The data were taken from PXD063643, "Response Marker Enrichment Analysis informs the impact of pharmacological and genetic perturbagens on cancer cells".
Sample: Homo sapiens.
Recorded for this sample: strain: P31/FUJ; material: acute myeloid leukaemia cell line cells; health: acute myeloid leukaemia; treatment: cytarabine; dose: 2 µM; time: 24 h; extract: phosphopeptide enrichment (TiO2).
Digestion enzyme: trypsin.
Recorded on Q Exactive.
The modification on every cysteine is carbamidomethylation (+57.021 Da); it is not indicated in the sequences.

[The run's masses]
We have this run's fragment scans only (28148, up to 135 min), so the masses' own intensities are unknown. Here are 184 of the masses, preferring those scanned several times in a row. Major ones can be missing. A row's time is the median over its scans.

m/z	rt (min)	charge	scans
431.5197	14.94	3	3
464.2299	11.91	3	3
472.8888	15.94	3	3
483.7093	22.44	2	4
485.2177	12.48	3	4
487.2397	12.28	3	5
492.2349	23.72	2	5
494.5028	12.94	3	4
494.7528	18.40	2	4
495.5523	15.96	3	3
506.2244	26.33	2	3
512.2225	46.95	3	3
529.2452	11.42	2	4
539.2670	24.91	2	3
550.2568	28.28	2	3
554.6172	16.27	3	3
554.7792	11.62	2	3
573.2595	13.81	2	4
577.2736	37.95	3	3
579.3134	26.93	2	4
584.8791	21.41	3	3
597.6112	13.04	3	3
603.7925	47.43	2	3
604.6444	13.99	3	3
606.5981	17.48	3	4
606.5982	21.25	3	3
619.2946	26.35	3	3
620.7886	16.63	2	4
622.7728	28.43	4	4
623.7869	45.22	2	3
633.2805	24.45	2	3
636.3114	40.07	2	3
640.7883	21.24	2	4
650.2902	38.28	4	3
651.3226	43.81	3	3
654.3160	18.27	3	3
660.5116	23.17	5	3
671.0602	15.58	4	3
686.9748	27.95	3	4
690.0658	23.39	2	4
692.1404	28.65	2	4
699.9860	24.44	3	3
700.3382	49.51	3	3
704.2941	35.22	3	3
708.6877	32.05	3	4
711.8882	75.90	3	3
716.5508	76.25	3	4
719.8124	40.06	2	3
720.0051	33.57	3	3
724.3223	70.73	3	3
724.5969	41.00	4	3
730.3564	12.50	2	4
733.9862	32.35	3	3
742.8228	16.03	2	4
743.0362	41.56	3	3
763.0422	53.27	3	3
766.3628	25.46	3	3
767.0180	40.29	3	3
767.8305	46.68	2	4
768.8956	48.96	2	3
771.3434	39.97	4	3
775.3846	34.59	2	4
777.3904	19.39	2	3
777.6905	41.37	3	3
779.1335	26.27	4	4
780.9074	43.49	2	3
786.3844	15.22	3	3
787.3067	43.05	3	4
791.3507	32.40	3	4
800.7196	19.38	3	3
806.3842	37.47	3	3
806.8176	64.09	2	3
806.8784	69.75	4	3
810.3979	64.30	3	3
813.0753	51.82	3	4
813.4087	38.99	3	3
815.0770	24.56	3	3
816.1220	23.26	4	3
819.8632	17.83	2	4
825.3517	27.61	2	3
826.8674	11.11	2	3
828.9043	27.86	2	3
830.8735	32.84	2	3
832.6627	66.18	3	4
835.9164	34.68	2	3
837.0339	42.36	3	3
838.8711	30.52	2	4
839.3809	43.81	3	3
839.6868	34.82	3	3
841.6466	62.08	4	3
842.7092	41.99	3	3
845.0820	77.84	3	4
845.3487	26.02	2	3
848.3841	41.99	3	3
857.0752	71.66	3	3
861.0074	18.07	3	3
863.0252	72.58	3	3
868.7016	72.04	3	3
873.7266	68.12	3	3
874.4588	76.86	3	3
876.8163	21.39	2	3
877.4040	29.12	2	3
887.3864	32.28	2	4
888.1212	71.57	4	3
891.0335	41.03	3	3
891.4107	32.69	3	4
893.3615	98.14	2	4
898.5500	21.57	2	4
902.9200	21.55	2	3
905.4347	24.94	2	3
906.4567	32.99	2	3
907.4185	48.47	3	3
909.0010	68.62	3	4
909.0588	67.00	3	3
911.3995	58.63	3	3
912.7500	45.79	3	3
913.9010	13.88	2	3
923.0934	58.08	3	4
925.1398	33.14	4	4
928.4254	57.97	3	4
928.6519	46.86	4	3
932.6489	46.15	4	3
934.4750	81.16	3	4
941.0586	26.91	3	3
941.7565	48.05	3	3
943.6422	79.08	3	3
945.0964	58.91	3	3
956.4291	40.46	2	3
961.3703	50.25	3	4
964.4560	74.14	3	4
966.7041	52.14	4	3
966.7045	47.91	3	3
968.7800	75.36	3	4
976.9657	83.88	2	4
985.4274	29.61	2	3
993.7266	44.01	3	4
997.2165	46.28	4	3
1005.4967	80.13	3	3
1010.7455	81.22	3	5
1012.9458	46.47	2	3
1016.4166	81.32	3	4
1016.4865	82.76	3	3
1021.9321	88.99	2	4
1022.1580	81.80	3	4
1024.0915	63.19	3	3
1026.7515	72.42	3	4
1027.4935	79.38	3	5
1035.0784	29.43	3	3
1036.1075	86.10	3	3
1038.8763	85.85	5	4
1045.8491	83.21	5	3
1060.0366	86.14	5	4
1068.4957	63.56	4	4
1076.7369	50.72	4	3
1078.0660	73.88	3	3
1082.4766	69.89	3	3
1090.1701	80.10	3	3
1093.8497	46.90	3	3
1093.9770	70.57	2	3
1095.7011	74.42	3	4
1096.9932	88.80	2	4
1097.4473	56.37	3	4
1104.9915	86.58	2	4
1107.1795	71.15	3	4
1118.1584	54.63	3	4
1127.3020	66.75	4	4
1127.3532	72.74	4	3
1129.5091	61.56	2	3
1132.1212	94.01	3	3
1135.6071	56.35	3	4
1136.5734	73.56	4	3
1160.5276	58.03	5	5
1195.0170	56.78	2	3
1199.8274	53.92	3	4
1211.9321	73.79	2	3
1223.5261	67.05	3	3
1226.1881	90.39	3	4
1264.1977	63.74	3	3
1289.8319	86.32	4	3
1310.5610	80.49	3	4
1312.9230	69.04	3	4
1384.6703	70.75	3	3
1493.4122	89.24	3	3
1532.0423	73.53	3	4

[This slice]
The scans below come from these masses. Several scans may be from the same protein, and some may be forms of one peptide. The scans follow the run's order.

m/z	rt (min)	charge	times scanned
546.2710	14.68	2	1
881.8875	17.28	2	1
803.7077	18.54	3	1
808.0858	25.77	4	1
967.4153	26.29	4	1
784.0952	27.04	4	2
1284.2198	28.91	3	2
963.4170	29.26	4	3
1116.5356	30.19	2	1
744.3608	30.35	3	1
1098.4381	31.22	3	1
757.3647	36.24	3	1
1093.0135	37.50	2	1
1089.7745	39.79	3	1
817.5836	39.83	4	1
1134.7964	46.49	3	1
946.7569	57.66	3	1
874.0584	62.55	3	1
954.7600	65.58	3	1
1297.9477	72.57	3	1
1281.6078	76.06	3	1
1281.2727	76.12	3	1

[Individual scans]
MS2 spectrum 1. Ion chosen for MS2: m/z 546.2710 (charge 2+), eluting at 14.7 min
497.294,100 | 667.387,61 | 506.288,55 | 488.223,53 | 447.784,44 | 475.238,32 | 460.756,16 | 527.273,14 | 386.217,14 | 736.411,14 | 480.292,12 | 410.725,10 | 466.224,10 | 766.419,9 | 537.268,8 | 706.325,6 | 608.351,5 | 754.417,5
Annotation:
386.217 y4
667.387 y7 +PAL
706.325 b6
736.411 y8-H3PO4
608.351 b6-H3PO4
537.268 p-H2O^2
Best hit: TRS[+79.9663]PALPGGR - 0.80; alternatively T[+79.9663]RSPALPGGR - 0.10
The doubt is over which residue is modified.

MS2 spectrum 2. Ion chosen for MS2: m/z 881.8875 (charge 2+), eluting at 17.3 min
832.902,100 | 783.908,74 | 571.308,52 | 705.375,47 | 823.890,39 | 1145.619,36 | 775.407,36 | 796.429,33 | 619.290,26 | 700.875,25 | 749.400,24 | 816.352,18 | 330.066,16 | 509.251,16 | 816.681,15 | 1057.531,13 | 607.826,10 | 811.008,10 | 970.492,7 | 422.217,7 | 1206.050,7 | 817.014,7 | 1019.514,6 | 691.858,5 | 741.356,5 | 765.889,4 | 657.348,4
Annotation:
422.217 y4
509.251 y5 +S
705.375 y7 +PV
1145.619 y11
607.826 y12-H3PO4^2
657.348 y13-H3PO4^2
700.875 y14-H3PO4^2
741.356 y14-NH3^2
749.400 y15-H3PO4^2
832.902 p-H3PO4^2
Best hit: S[+79.9663]PSVS[+79.9663]PSKQPVSTSSK - 0.95

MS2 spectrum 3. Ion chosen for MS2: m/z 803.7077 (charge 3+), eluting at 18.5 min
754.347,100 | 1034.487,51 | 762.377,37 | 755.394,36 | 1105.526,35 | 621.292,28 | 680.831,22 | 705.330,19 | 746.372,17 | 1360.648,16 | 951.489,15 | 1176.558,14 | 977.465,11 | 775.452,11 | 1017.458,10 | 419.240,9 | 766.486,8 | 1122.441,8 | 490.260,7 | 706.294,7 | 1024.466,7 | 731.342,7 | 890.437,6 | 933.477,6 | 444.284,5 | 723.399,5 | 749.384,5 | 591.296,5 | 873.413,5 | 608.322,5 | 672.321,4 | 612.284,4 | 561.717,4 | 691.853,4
Annotation:
490.260 y5
762.377 y8 +GNT
890.437 y9 +Q
977.465 y10 +S
1034.487 y11 +G
1105.526 y12 +A
1176.558 y13 +A
1360.648 y15 +PS
680.831 y15^2
731.342 y16^2 +T
706.294 b7
873.413 y9-NH3
1017.458 y11-NH3
672.321 y15-NH3^2
608.322 b7-H3PO4
951.489 b10-H3PO4
Best hit: GQKS[+79.9663]PGALETPSAAGSQGNTASQGK - 0.90

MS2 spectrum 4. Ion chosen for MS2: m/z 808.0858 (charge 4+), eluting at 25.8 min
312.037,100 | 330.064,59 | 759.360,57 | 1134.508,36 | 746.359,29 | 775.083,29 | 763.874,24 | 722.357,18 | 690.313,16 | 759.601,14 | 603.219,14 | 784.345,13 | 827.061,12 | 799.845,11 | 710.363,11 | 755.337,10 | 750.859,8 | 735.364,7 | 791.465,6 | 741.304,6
Annotation:
690.313 y6
1134.508 y11
722.357 y14^2 +PVI
603.219 b6
763.874 y15-H3PO4^2
Best hit: SHM[+15.9949]SGSPGPGGS[+79.9663]NTAPST[+79.9663]PVIGGSDKPGMEEK - 0.20; alternatively SHM[+15.9949]SGSPGPGGSNT[+79.9663]APST[+79.9663]PVIGGSDKPGMEEK - 0.15; alternatively SHM[+15.9949]SGSPGPGGSNTAPS[+79.9663]T[+79.9663]PVIGGSDKPGMEEK - 0.15
The doubt is over which residue is modified.

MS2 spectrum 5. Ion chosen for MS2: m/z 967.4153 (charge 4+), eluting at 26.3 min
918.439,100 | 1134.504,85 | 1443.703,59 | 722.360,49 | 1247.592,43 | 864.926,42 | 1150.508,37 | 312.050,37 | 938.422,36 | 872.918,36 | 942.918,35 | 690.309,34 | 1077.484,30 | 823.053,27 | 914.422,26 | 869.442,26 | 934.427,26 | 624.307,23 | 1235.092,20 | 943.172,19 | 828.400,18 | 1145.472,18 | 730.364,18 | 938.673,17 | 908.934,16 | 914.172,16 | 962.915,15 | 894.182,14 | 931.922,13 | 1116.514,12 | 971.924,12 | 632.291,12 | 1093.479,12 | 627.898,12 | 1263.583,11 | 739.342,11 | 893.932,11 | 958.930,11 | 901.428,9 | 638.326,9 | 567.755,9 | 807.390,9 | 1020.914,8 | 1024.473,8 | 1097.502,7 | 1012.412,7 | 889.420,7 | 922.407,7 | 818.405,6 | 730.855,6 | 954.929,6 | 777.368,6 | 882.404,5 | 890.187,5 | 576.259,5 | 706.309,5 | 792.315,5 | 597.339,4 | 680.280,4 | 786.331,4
Annotation: nothing assigned
Best hit: none found

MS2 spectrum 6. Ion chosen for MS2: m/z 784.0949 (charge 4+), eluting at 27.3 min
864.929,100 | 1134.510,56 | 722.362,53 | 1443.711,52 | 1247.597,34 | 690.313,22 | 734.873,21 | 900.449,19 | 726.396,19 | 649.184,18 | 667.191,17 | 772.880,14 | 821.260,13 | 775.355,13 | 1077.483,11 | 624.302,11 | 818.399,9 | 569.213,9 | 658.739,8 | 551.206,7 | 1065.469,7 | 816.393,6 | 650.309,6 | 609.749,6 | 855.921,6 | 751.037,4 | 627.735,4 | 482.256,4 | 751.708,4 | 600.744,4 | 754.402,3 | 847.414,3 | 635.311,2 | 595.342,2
Annotation:
690.313 y6
818.399 y7 +K
1077.483 y10 +GSD
1134.510 y11 +G
1247.597 y12 +I
624.302 y12^2
1443.711 y14 +PV
722.362 y14^2
772.880 y15^2 +T
816.393 y16^2 +S
864.929 y17^2 +P
900.449 y18^2 +A
667.191 b6
821.260 b8 +PG
855.921 y17-H2O^2
569.213 b6-H3PO4
649.184 b6-H2O
658.739 b14-H2O^2
595.342 int. PSTPVI
Best hit: SHMS[+79.9663]GSPGPGGSNTAPSTPVIGGSDKPGMEEK - 0.35; alternatively SHMSGS[+79.9663]PGPGGSNTAPSTPVIGGSDKPGMEEK - 0.30; alternatively S[+79.9663]HMSGSPGPGGSNTAPSTPVIGGSDKPGMEEK - 0.20
The doubt is over which residue is modified.

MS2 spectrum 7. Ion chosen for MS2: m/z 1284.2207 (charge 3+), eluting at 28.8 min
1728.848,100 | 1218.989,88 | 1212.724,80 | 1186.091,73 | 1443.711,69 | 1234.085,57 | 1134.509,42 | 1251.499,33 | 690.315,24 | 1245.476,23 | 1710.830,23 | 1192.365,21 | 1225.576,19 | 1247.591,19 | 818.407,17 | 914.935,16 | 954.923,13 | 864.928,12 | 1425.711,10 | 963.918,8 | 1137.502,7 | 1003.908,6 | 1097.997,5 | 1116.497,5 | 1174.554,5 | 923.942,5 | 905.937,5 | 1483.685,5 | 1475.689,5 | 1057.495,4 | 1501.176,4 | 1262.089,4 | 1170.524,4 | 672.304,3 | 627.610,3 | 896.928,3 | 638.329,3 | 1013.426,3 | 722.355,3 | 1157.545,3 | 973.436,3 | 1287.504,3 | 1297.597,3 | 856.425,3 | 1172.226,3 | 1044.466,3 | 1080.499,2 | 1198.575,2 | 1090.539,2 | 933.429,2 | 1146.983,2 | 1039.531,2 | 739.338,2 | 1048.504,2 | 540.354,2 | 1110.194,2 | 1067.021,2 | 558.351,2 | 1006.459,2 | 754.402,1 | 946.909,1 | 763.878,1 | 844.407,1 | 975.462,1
Annotation:
690.315 y6
818.407 y7 +K
933.429 y8 +D
1134.509 y11 +GGS
1247.591 y12 +I
1443.711 y14 +PV
722.355 y14^2
1728.848 y17 +PST
864.928 y17^2
1234.085 y26^2
638.329 b5
672.304 y6-H2O
1116.497 y11-H2O
1425.711 y14-H2O
763.878 y15-H2O^2
1710.830 y17-H2O
1225.576 y26-NH3^2
540.354 b5-H3PO4
844.407 b7-H3PO4
Best hit: KTS[+79.9663]IKS[+79.9663]HMSGS[+79.9663]PGPGGSNTAPSTPVIGGSDKPGMEEK - 0.20; alternatively KT[+79.9663]SIKS[+79.9663]HMSGS[+79.9663]PGPGGSNTAPSTPVIGGSDKPGMEEK - 0.10; alternatively KTS[+79.9663]IKSHMS[+79.9663]GS[+79.9663]PGPGGSNTAPSTPVIGGSDKPGMEEK - 0.10; alternatively KT[+79.9663]SIKSHMS[+79.9663]GS[+79.9663]PGPGGSNTAPSTPVIGGSDKPGMEEK - 0.05
The doubt is over which residue is modified.

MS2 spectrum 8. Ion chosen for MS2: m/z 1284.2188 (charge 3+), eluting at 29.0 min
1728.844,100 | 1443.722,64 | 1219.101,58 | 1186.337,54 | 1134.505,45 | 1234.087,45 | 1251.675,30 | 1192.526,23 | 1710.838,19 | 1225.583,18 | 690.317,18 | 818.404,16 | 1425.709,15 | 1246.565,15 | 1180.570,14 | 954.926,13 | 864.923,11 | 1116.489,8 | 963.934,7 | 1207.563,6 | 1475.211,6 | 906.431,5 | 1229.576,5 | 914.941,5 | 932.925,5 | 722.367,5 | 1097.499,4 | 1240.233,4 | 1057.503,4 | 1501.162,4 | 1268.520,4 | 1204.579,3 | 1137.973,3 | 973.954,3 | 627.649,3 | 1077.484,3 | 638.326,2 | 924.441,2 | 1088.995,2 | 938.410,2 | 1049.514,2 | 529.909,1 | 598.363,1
Annotation:
690.317 y6
818.404 y7 +K
1077.484 y10 +GSD
1134.505 y11 +G
1443.722 y14 +PVI
1728.844 y17 +PST
864.923 y17^2
1234.087 y26^2
638.326 b5
1116.489 y11-H2O
1229.576 y12-H2O
1425.709 y14-H2O
1710.838 y17-H2O
1225.583 y26-NH3^2
Best hit: KTS[+79.9663]IKS[+79.9663]HMSGS[+79.9663]PGPGGSNTAPSTPVIGGSDKPGMEEK - 0.15; alternatively KTS[+79.9663]IKSHMS[+79.9663]GS[+79.9663]PGPGGSNTAPSTPVIGGSDKPGMEEK - 0.10; alternatively KT[+79.9663]SIKS[+79.9663]HMSGS[+79.9663]PGPGGSNTAPSTPVIGGSDKPGMEEK - 0.10; alternatively KT[+79.9663]SIKSHMS[+79.9663]GS[+79.9663]PGPGGSNTAPSTPVIGGSDKPGMEEK - 0.05
The doubt is over which residue is modified.

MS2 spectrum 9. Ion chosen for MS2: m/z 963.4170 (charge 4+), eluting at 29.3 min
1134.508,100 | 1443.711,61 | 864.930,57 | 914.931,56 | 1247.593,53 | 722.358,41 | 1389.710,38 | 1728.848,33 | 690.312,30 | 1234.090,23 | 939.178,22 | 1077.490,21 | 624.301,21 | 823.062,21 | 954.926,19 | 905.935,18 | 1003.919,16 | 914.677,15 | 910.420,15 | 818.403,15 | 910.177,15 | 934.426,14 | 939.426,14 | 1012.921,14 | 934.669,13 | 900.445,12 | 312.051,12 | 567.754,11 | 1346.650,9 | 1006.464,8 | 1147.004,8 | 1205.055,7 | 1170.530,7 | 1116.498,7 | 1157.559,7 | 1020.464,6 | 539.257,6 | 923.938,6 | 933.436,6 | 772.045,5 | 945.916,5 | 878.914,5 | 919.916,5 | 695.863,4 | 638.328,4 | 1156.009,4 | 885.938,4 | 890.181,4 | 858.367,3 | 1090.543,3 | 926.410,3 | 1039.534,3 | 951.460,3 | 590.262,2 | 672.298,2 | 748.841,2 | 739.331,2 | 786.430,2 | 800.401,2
Annotation:
690.312 y6
818.403 y7 +K
933.436 y8 +D
1020.464 y9 +S
1077.490 y10 +G
1134.508 y11 +G
567.754 y11^2
1247.593 y12 +I
624.301 y12^2
1346.650 y13 +V
1443.711 y14 +P
722.358 y14^2
1728.848 y17 +PST
864.930 y17^2
900.445 y18^2 +A
638.328 b5
672.298 y6-H2O
800.401 y7-H2O
1116.498 y11-H2O
1039.534 b10-H3PO4
1012.921 b20-H3PO4^2
Best hit: KTS[+79.9663]IKSHMSGS[+79.9663]PGPGGS[+79.9663]NTAPSTPVIGGSDKPGMEEK - 0.10; alternatively KTS[+79.9663]IKSHMS[+79.9663]GS[+79.9663]PGPGGSNTAPSTPVIGGSDKPGMEEK - 0.10; alternatively KTS[+79.9663]IKS[+79.9663]HMSGS[+79.9663]PGPGGSNTAPSTPVIGGSDKPGMEEK - 0.10; alternatively KT[+79.9663]SIKSHMSGS[+79.9663]PGPGGS[+79.9663]NTAPSTPVIGGSDKPGMEEK - 0.05
The doubt is over which residue is modified.

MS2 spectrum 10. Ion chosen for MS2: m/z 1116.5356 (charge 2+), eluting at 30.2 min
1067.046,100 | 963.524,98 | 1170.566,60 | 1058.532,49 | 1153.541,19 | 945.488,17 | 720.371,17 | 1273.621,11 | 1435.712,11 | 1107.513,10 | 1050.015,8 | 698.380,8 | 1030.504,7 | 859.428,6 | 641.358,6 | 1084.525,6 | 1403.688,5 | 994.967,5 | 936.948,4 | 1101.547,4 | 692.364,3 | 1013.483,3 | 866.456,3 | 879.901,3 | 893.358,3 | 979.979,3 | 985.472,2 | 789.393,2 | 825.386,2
Annotation:
641.358 y6
698.380 y7 +G
866.456 y9 +PA
963.524 y10 +P
994.967 y19^2
859.428 b7
1030.504 b9 +GN
1101.547 b10 +A
1013.483 b9-NH3
1084.525 b10-NH3
1170.566 b11-H3PO4
1435.712 b14-H3PO4
1067.046 p-H3PO4^2
1107.513 p-NH3^2
Best hit: KNLFNNQGNAS[+79.9663]PPAGPSNVPK at M+1 - 0.90

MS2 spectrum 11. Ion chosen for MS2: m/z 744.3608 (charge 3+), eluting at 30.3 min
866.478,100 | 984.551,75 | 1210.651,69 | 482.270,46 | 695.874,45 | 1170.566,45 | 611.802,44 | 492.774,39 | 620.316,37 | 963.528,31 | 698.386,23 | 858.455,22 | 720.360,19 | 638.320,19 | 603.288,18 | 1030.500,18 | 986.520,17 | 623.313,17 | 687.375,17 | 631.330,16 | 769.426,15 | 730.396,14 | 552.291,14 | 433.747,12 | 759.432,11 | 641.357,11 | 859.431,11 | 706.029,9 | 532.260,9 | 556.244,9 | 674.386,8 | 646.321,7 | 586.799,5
Annotation:
641.357 y6
698.386 y7 +G
769.426 y8 +A
866.478 y9 +P
433.747 y9^2
963.528 y10 +P
482.270 y10^2
859.431 b7
1030.500 b9 +GN
552.291 y12-H3PO4^2
1170.566 b11-H3PO4
Best hit: KNLFNNQGNAS[+79.9663]PPAGPSNVPK - 0.90

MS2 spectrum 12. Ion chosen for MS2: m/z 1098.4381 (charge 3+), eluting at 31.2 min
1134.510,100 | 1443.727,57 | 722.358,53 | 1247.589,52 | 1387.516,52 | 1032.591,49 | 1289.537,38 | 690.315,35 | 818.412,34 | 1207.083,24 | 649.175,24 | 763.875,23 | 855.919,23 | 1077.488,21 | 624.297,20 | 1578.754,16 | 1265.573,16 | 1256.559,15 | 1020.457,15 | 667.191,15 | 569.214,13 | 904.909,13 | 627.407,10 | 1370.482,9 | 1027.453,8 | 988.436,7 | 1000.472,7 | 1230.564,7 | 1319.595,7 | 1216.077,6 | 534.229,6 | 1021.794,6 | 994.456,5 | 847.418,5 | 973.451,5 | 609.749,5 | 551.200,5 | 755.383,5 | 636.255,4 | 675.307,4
Annotation:
690.315 y6
818.412 y7 +K
1020.457 y9 +SD
1077.488 y10 +G
1134.510 y11 +G
1247.589 y12 +I
624.297 y12^2
1443.727 y14 +PV
722.358 y14^2
904.909 y17^2 +PST[+79.9663]
667.191 b6
1230.564 y12-NH3
763.875 y15-H3PO4^2
855.919 y17-H3PO4^2
569.214 b6-H3PO4
649.175 b6-H2O
551.200 b12-H3PO4^2
1387.516 b15-H3PO4
675.307 int. PST[+79.9663]PVI
Best hit: SHMSGS[+79.9663]PGPGGS[+79.9663]NTAPST[+79.9663]PVIGGSDKPGMEEK - 0.25; alternatively SHMS[+79.9663]GSPGPGGS[+79.9663]NTAPST[+79.9663]PVIGGSDKPGMEEK - 0.15; alternatively SHMSGS[+79.9663]PGPGGSNT[+79.9663]APST[+79.9663]PVIGGSDKPGMEEK - 0.15; alternatively SHMS[+79.9663]GSPGPGGSNT[+79.9663]APST[+79.9663]PVIGGSDKPGMEEK - 0.10
The doubt is over which residue is modified.

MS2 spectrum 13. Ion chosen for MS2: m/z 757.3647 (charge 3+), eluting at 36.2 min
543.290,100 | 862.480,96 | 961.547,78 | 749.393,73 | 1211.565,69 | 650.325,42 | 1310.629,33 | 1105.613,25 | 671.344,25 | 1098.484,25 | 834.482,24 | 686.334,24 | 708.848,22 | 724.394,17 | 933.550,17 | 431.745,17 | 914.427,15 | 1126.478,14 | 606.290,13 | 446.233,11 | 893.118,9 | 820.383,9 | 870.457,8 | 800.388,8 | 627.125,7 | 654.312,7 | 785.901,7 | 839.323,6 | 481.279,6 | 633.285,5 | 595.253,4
Annotation:
446.233 y4
543.290 y5 +P
671.344 y6 +Q
800.388 y7 +E
914.427 y8 +N
650.325 b6
749.393 b7 +V
862.480 b8 +I
431.745 b8^2
961.547 b9 +V
481.279 b9^2
654.312 y6-NH3
1098.484 y10-H3PO4
1211.565 y11-H3PO4
606.290 y11-H3PO4^2
1310.629 y12-H3PO4
834.482 a8
933.550 a9
Best hit: RPPSPDVIVLS[+79.9663]DNEQPSSPR - 0.99

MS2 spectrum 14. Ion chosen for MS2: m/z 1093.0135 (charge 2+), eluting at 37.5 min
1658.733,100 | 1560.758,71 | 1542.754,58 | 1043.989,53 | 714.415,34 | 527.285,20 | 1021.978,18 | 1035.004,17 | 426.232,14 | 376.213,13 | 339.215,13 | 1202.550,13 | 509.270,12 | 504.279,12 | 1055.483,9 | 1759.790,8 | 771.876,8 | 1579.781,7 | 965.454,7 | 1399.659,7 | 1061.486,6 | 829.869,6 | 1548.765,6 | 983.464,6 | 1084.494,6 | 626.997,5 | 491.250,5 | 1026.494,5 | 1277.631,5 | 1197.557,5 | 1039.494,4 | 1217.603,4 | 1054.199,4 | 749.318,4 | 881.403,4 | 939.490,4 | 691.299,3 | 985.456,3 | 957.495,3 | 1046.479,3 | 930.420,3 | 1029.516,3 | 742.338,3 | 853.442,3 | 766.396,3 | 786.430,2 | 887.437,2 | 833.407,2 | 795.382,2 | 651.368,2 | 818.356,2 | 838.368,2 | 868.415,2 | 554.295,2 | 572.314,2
Annotation:
376.213 y4
504.279 y5 +Q
714.415 y7 +PI
881.403 y8 +S[+79.9663]
1055.483 y10 +SS
1202.550 y11 +F
1658.733 y16
829.869 y16^2
1759.790 y17 +T
426.232 b4
527.285 b5 +T
983.464 b10
1217.603 b12 +FS
957.495 y10-H3PO4
1560.758 y16-H3PO4
509.270 b5-H2O
965.454 b10-H2O
1084.494 p-NH3^2
Best hit: SPLQTPSSGQFSSS[+79.9663]PIQASAK - 0.85

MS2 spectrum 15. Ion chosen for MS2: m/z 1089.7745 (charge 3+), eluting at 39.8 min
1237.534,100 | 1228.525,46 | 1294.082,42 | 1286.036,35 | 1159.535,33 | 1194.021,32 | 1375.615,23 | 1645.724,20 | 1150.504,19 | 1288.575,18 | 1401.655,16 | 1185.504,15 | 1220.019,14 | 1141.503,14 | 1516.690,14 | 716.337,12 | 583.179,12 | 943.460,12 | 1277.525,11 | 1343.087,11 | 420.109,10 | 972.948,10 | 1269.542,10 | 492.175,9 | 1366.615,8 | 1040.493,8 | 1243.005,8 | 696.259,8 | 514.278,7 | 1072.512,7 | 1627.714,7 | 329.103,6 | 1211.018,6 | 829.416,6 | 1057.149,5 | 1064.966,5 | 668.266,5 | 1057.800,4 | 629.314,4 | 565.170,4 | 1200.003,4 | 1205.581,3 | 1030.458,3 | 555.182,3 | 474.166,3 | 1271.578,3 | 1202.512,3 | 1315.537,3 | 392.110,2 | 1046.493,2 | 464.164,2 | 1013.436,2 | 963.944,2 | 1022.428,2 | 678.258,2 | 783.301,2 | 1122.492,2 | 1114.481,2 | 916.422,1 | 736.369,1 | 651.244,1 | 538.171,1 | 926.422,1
Annotation:
514.278 y4
716.337 y6 +SD
829.416 y7 +L
943.460 y8 +N
1072.512 y9 +E
1159.535 y10 +S
1288.575 y11 +E
1401.655 y12 +L
1516.690 y13 +D
1645.724 y14 +E
972.948 y17^2 +NGK
1030.458 y18^2 +D
1243.005 y22^2
583.179 b5
696.259 b6 +I
783.301 b7 +S
1627.714 y14-H2O
963.944 y17-H2O^2
1064.966 y19-H3PO4^2
1150.504 y21-H3PO4^2
1194.021 y22-H3PO4^2
1237.534 y23-H3PO4^2
1277.525 y23-H2O^2
1294.082 y24-H3PO4^2
1375.615 y25-H3PO4^2
565.170 b5-H2O
678.258 b6-H2O
555.182 a5
668.266 a6
Best hit: DSGCYISSGNS[+79.9663]DNGKEDLESENLSDMVHK - 0.95

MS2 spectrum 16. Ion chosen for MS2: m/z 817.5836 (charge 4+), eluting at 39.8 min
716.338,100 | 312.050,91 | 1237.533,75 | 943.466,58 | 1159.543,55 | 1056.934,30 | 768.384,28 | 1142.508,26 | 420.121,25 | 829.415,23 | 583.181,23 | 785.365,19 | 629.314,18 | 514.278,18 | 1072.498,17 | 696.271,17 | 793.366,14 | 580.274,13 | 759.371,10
Annotation:
514.278 y4
629.314 y5 +D
716.338 y6 +S
829.415 y7 +L
943.466 y8 +N
1072.498 y9 +E
1159.543 y10 +S
580.274 y10^2
420.121 b4
583.181 b5 +Y
696.271 b6 +I
1142.508 y10-NH3
1237.533 y23-H3PO4^2
Best hit: DSGCYISSGNS[+79.9663]DNGKEDLESENLSDMVHK - 0.40; alternatively DSGCYISS[+79.9663]GNSDNGKEDLESENLSDMVHK - 0.35; alternatively DSGCYIS[+79.9663]SGNSDNGKEDLESENLSDMVHK - 0.15
The doubt is over which residue is modified.

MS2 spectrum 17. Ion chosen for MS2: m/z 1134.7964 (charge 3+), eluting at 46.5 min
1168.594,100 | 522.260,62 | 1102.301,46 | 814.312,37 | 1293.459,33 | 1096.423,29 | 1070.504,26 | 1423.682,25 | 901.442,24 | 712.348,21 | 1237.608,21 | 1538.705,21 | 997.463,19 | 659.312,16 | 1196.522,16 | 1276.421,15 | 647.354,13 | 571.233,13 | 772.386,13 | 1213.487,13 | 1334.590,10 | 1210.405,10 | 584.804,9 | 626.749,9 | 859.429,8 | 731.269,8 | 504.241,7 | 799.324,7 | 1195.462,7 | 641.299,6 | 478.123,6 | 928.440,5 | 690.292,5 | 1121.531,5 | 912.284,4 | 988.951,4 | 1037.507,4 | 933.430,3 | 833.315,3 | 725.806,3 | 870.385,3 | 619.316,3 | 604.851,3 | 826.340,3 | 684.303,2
Annotation:
522.260 y4
659.312 y5 +H
772.386 y6 +L
901.442 y7 +E
1168.594 y10 +PGL
584.804 y10^2
478.123 b4
731.269 b6 +PR
912.284 b7 +T[+79.9663]
1210.405 b10 +PSN
504.241 y4-H2O
641.299 y5-H2O
1237.608 y11-H3PO4
619.316 y11-H3PO4^2
1423.682 y12-H3PO4
712.348 y12-H3PO4^2
1538.705 y13-H3PO4
997.463 y18-H3PO4^2
814.312 b7-H3PO4
1213.487 b11-H3PO4
1293.459 b11-H2O
799.324 b15-H3PO4^2
571.233 int. PSAEAD
Best hit: CDDSPRT[+79.9663]PSNTPSAEADWS[+79.9663]PGLELHPDYK - 0.90; alternatively CDDS[+79.9663]PRTPSNTPSAEADWS[+79.9663]PGLELHPDYK - 0.05
The doubt is over which residue is modified.

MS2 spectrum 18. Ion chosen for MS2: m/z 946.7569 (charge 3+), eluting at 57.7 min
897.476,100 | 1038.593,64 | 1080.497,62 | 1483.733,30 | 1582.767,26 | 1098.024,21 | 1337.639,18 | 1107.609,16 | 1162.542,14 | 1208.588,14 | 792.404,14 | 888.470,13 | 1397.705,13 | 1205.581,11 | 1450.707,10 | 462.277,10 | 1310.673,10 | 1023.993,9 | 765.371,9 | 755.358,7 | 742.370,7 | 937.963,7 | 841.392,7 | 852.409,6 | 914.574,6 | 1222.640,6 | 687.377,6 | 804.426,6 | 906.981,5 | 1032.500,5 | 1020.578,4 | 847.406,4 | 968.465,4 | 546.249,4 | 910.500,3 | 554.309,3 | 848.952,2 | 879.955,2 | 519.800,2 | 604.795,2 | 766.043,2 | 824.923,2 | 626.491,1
Annotation:
765.371 y6
852.409 y7 +S
1080.497 y9 +PM
1208.588 y10 +K
604.795 y10^2
1337.639 y11 +E
1450.707 y12 +I
968.465 y16^2
1032.500 y17^2 +Q
1098.024 y18^2 +M
1162.542 y19^2 +E
1023.993 y17-NH3^2
546.249 b5-H3PO4
Best hit: S[+79.9663]LSFEMQQDELIEKPMSPMQYAR - 0.55; alternatively SLS[+79.9663]FEMQQDELIEKPMSPMQYAR - 0.35
The doubt is over which residue is modified.

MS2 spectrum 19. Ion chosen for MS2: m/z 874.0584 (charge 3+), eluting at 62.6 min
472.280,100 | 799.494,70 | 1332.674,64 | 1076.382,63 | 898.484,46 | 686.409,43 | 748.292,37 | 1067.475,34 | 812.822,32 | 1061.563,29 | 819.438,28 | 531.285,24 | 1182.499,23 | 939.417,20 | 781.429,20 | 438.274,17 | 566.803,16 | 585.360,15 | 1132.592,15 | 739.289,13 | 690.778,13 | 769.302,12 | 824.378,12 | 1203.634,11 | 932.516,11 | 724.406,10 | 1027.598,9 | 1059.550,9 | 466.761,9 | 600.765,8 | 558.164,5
Annotation:
1061.563 b9
531.285 b9^2
1132.592 b10 +A
566.803 b10^2
Best hit: KTWMAQITTAIS[+79.9663]CFTKS[+79.9663]QETK - 0.15; alternatively KTWMAQITTAISCFT[+79.9663]KS[+79.9663]QETK - 0.10; alternatively KTWMAQITTAISCFTKS[+79.9663]QET[+79.9663]K - 0.10; alternatively KTWMAQITTAIS[+79.9663]CFT[+79.9663]KSQETK - 0.10
The doubt is over which residue is modified.

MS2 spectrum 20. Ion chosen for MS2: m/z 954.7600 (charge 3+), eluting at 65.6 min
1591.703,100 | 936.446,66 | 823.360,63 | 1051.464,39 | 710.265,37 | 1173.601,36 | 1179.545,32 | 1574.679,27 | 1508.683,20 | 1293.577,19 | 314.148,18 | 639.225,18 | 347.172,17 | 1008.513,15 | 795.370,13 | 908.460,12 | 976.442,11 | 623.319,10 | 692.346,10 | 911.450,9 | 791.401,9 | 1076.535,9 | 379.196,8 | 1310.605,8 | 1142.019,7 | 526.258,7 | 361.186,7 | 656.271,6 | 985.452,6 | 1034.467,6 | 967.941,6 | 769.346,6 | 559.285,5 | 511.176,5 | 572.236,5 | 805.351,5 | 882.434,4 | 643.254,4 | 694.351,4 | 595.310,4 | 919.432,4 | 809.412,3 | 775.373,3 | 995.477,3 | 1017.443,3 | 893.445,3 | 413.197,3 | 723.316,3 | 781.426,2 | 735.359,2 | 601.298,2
Annotation:
882.434 y8
1076.535 y10 +PP
1173.601 y11 +P
511.176 b4
639.225 b5 +Q
710.265 b6 +A
823.360 b7 +L
936.446 b8 +L
1051.464 b9 +D
1179.545 b10 +Q
1293.577 b11 +N
1508.683 b13 +SQ
347.172 y3-H2O
805.351 b7-H2O
919.432 b8-NH3
1591.703 b14-H3PO4
985.452 b18-H3PO4^2
379.196 int. PPPS
559.285 int. PFSVQ
623.319 int. PPPSPF
Best hit: HEDEQALLDQNSQT[+79.9663]PPPSPFSVQAF - 0.85; alternatively HEDEQALLDQNS[+79.9663]QTPPPSPFSVQAF - 0.15
The doubt is over which residue is modified.

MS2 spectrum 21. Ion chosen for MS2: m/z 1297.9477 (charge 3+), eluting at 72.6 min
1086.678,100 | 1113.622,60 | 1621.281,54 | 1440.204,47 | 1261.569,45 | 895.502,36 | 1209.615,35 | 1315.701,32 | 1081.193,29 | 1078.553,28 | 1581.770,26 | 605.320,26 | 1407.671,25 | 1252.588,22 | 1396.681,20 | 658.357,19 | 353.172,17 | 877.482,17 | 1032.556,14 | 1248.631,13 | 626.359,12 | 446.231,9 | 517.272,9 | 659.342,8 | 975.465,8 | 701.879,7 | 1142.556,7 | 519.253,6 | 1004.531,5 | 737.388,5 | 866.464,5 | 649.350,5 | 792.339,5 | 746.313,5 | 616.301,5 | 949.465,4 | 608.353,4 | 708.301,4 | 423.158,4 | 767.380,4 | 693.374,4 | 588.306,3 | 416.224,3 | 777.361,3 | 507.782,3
Annotation:
416.224 y4
626.359 y6 +PI
895.502 y9 +PAT
1032.556 y10 +H
1315.701 y13 +PSV
658.357 y13^2
701.879 y14^2 +S
737.388 y15^2 +A
608.353 y6-H2O
877.482 y9-H2O
507.782 y10-H2O^2
1113.622 y11-H2O
649.350 y13-H2O^2
693.374 y14-NH3^2
1248.631 y24-NH3^2
1621.281 y30-NH3^2
746.313 int. PPWSYD
Best hit: QIQPS[+79.9663]PPWSYDQSYQYLGSIASPSVHPATPISPGR - 0.25; alternatively QIQPSPPWSYDQSYQY[+79.9663]LGSIASPSVHPATPISPGR - 0.05; alternatively QIQPSPPWSY[+79.9663]DQSYQYLGSIASPSVHPATPISPGR - 0.05
The doubt is over which residue is modified.

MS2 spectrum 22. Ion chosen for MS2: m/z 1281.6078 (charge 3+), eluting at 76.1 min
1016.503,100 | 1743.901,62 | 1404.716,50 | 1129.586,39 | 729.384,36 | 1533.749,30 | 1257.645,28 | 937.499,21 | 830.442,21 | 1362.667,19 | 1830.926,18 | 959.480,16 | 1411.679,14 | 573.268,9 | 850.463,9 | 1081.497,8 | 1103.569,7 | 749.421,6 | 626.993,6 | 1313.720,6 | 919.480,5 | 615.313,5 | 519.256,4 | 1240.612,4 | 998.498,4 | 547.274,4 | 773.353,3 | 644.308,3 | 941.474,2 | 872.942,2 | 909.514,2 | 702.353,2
Annotation:
519.256 y4
729.384 y6 +PL
830.442 y7 +T
959.480 y8 +E
1016.503 y9 +G
1129.586 y10 +I
1257.645 y11 +Q
1404.716 y12 +F
1533.749 y13 +E
1743.901 y15 +PI
1830.926 y16 +S
749.421 b7
850.463 b8 +T
937.499 b9 +S
1411.679 b13
615.313 y5-NH3
941.474 y8-H2O
998.498 y9-H2O
1240.612 y11-NH3
919.480 b9-H2O
1103.569 b11-H3PO4
1313.720 b13-H3PO4
Best hit: KYSLGSITSPS[+79.9663]PISS[+79.9663]PTFSPIEFQIGETPLSEQR at M+2 - 0.65; alternatively KYSLGSITSPS[+79.9663]PIS[+79.9663]SPTFSPIEFQIGETPLSEQR at M+2 - 0.10; alternatively KYSLGSITSPS[+79.9663]PISSPT[+79.9663]FSPIEFQIGETPLSEQR at M+2 - 0.05
The doubt is over which residue is modified.

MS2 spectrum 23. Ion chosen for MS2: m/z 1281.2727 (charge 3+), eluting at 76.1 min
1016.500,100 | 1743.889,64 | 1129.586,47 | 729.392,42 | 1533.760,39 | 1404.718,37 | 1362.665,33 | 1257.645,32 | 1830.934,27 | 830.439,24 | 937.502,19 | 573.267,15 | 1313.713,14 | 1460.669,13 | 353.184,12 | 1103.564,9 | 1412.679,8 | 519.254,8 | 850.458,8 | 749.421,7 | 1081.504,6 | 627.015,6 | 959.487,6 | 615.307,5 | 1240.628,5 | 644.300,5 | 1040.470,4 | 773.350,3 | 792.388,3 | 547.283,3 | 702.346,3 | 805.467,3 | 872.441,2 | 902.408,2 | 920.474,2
Annotation:
519.254 y4
729.392 y6 +PL
830.439 y7 +T
959.487 y8 +E
1016.500 y9 +G
1129.586 y10 +I
1257.645 y11 +Q
1404.718 y12 +F
1533.760 y13 +E
1743.889 y15 +PI
1830.934 y16 +S
749.421 b7
937.502 b9 +TS
615.307 y5-NH3
1240.628 y11-NH3
920.474 b9-NH3
1313.713 b13-H3PO4
1040.470 b19-H2O^2
Best hit: KYSLGSITSPS[+79.9663]PISS[+79.9663]PTFSPIEFQIGETPLSEQR at M+1 - 0.65; alternatively KYSLGSITSPS[+79.9663]PIS[+79.9663]SPTFSPIEFQIGETPLSEQR at M+1 - 0.10; alternatively KYSLGSITSPS[+79.9663]PISSPT[+79.9663]FSPIEFQIGETPLSEQR at M+1 - 0.05
The doubt is over which residue is modified.

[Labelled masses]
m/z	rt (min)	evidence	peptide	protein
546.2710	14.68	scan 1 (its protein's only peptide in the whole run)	TRS[+79.9663]PALPGGR (site uncertain)	MEFV (rests on one peptide)
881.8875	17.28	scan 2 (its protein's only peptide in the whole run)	S[+79.9663]PSVS[+79.9663]PSKQPVSTSSK	VPS50 (rests on one peptide)
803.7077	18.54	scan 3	GQKS[+79.9663]PGALETPSAAGSQGNTASQGK	PALM2AKAP2
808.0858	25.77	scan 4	SHM[+15.9949]SGSPGPGGS[+79.9663]NTAPST[+79.9663]PVIGGSDKPGMEEK (only a guess)	ESYT2, if the peptide is right
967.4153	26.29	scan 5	unknown	-
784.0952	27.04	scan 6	SHMS[+79.9663]GSPGPGGSNTAPSTPVIGGSDKPGMEEK (site uncertain)	ESYT2
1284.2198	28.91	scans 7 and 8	KTS[+79.9663]IKS[+79.9663]HMSGS[+79.9663]PGPGGSNTAPSTPVIGGSDKPGMEEK (only a guess)	ESYT2, if the peptide is right
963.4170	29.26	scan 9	KTS[+79.9663]IKSHMSGS[+79.9663]PGPGGS[+79.9663]NTAPSTPVIGGSDKPGMEEK (only a guess)	ESYT2, if the peptide is right
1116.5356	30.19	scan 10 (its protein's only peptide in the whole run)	KNLFNNQGNAS[+79.9663]PPAGPSNVPK at M+1	FYB1 (rests on one peptide)
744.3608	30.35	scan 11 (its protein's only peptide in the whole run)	KNLFNNQGNAS[+79.9663]PPAGPSNVPK	FYB1 (rests on one peptide)
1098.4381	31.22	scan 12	SHMSGS[+79.9663]PGPGGS[+79.9663]NTAPST[+79.9663]PVIGGSDKPGMEEK (only a guess)	ESYT2, if the peptide is right
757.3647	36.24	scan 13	RPPSPDVIVLS[+79.9663]DNEQPSSPR	GATAD2A
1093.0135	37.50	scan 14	SPLQTPSSGQFSSS[+79.9663]PIQASAK	BORA
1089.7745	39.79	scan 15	DSGCYISSGNS[+79.9663]DNGKEDLESENLSDMVHK	SAMSN1
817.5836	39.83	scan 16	DSGCYISSGNS[+79.9663]DNGKEDLESENLSDMVHK (site uncertain)	SAMSN1
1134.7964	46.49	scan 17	CDDSPRT[+79.9663]PSNTPSAEADWS[+79.9663]PGLELHPDYK (site uncertain)	SAMHD1
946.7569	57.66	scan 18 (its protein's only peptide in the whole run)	S[+79.9663]LSFEMQQDELIEKPMSPMQYAR (site uncertain)	IVNS1ABP (rests on one peptide)
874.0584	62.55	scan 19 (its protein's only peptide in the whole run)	KTWMAQITTAIS[+79.9663]CFTKS[+79.9663]QETK (only a guess)	PLEKHG7, if the peptide is right (rests on one peptide)
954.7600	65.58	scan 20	HEDEQALLDQNSQT[+79.9663]PPPSPFSVQAF (site uncertain)	MYCBP2
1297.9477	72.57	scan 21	QIQPS[+79.9663]PPWSYDQSYQYLGSIASPSVHPATPISPGR (only a guess)	RUNX1, if the peptide is right
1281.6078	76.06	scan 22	KYSLGSITSPS[+79.9663]PISS[+79.9663]PTFSPIEFQIGETPLSEQR at M+2 (uncertain)	BORA, if the peptide is right
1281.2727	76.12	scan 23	KYSLGSITSPS[+79.9663]PISS[+79.9663]PTFSPIEFQIGETPLSEQR at M+1 (uncertain)	BORA, if the peptide is right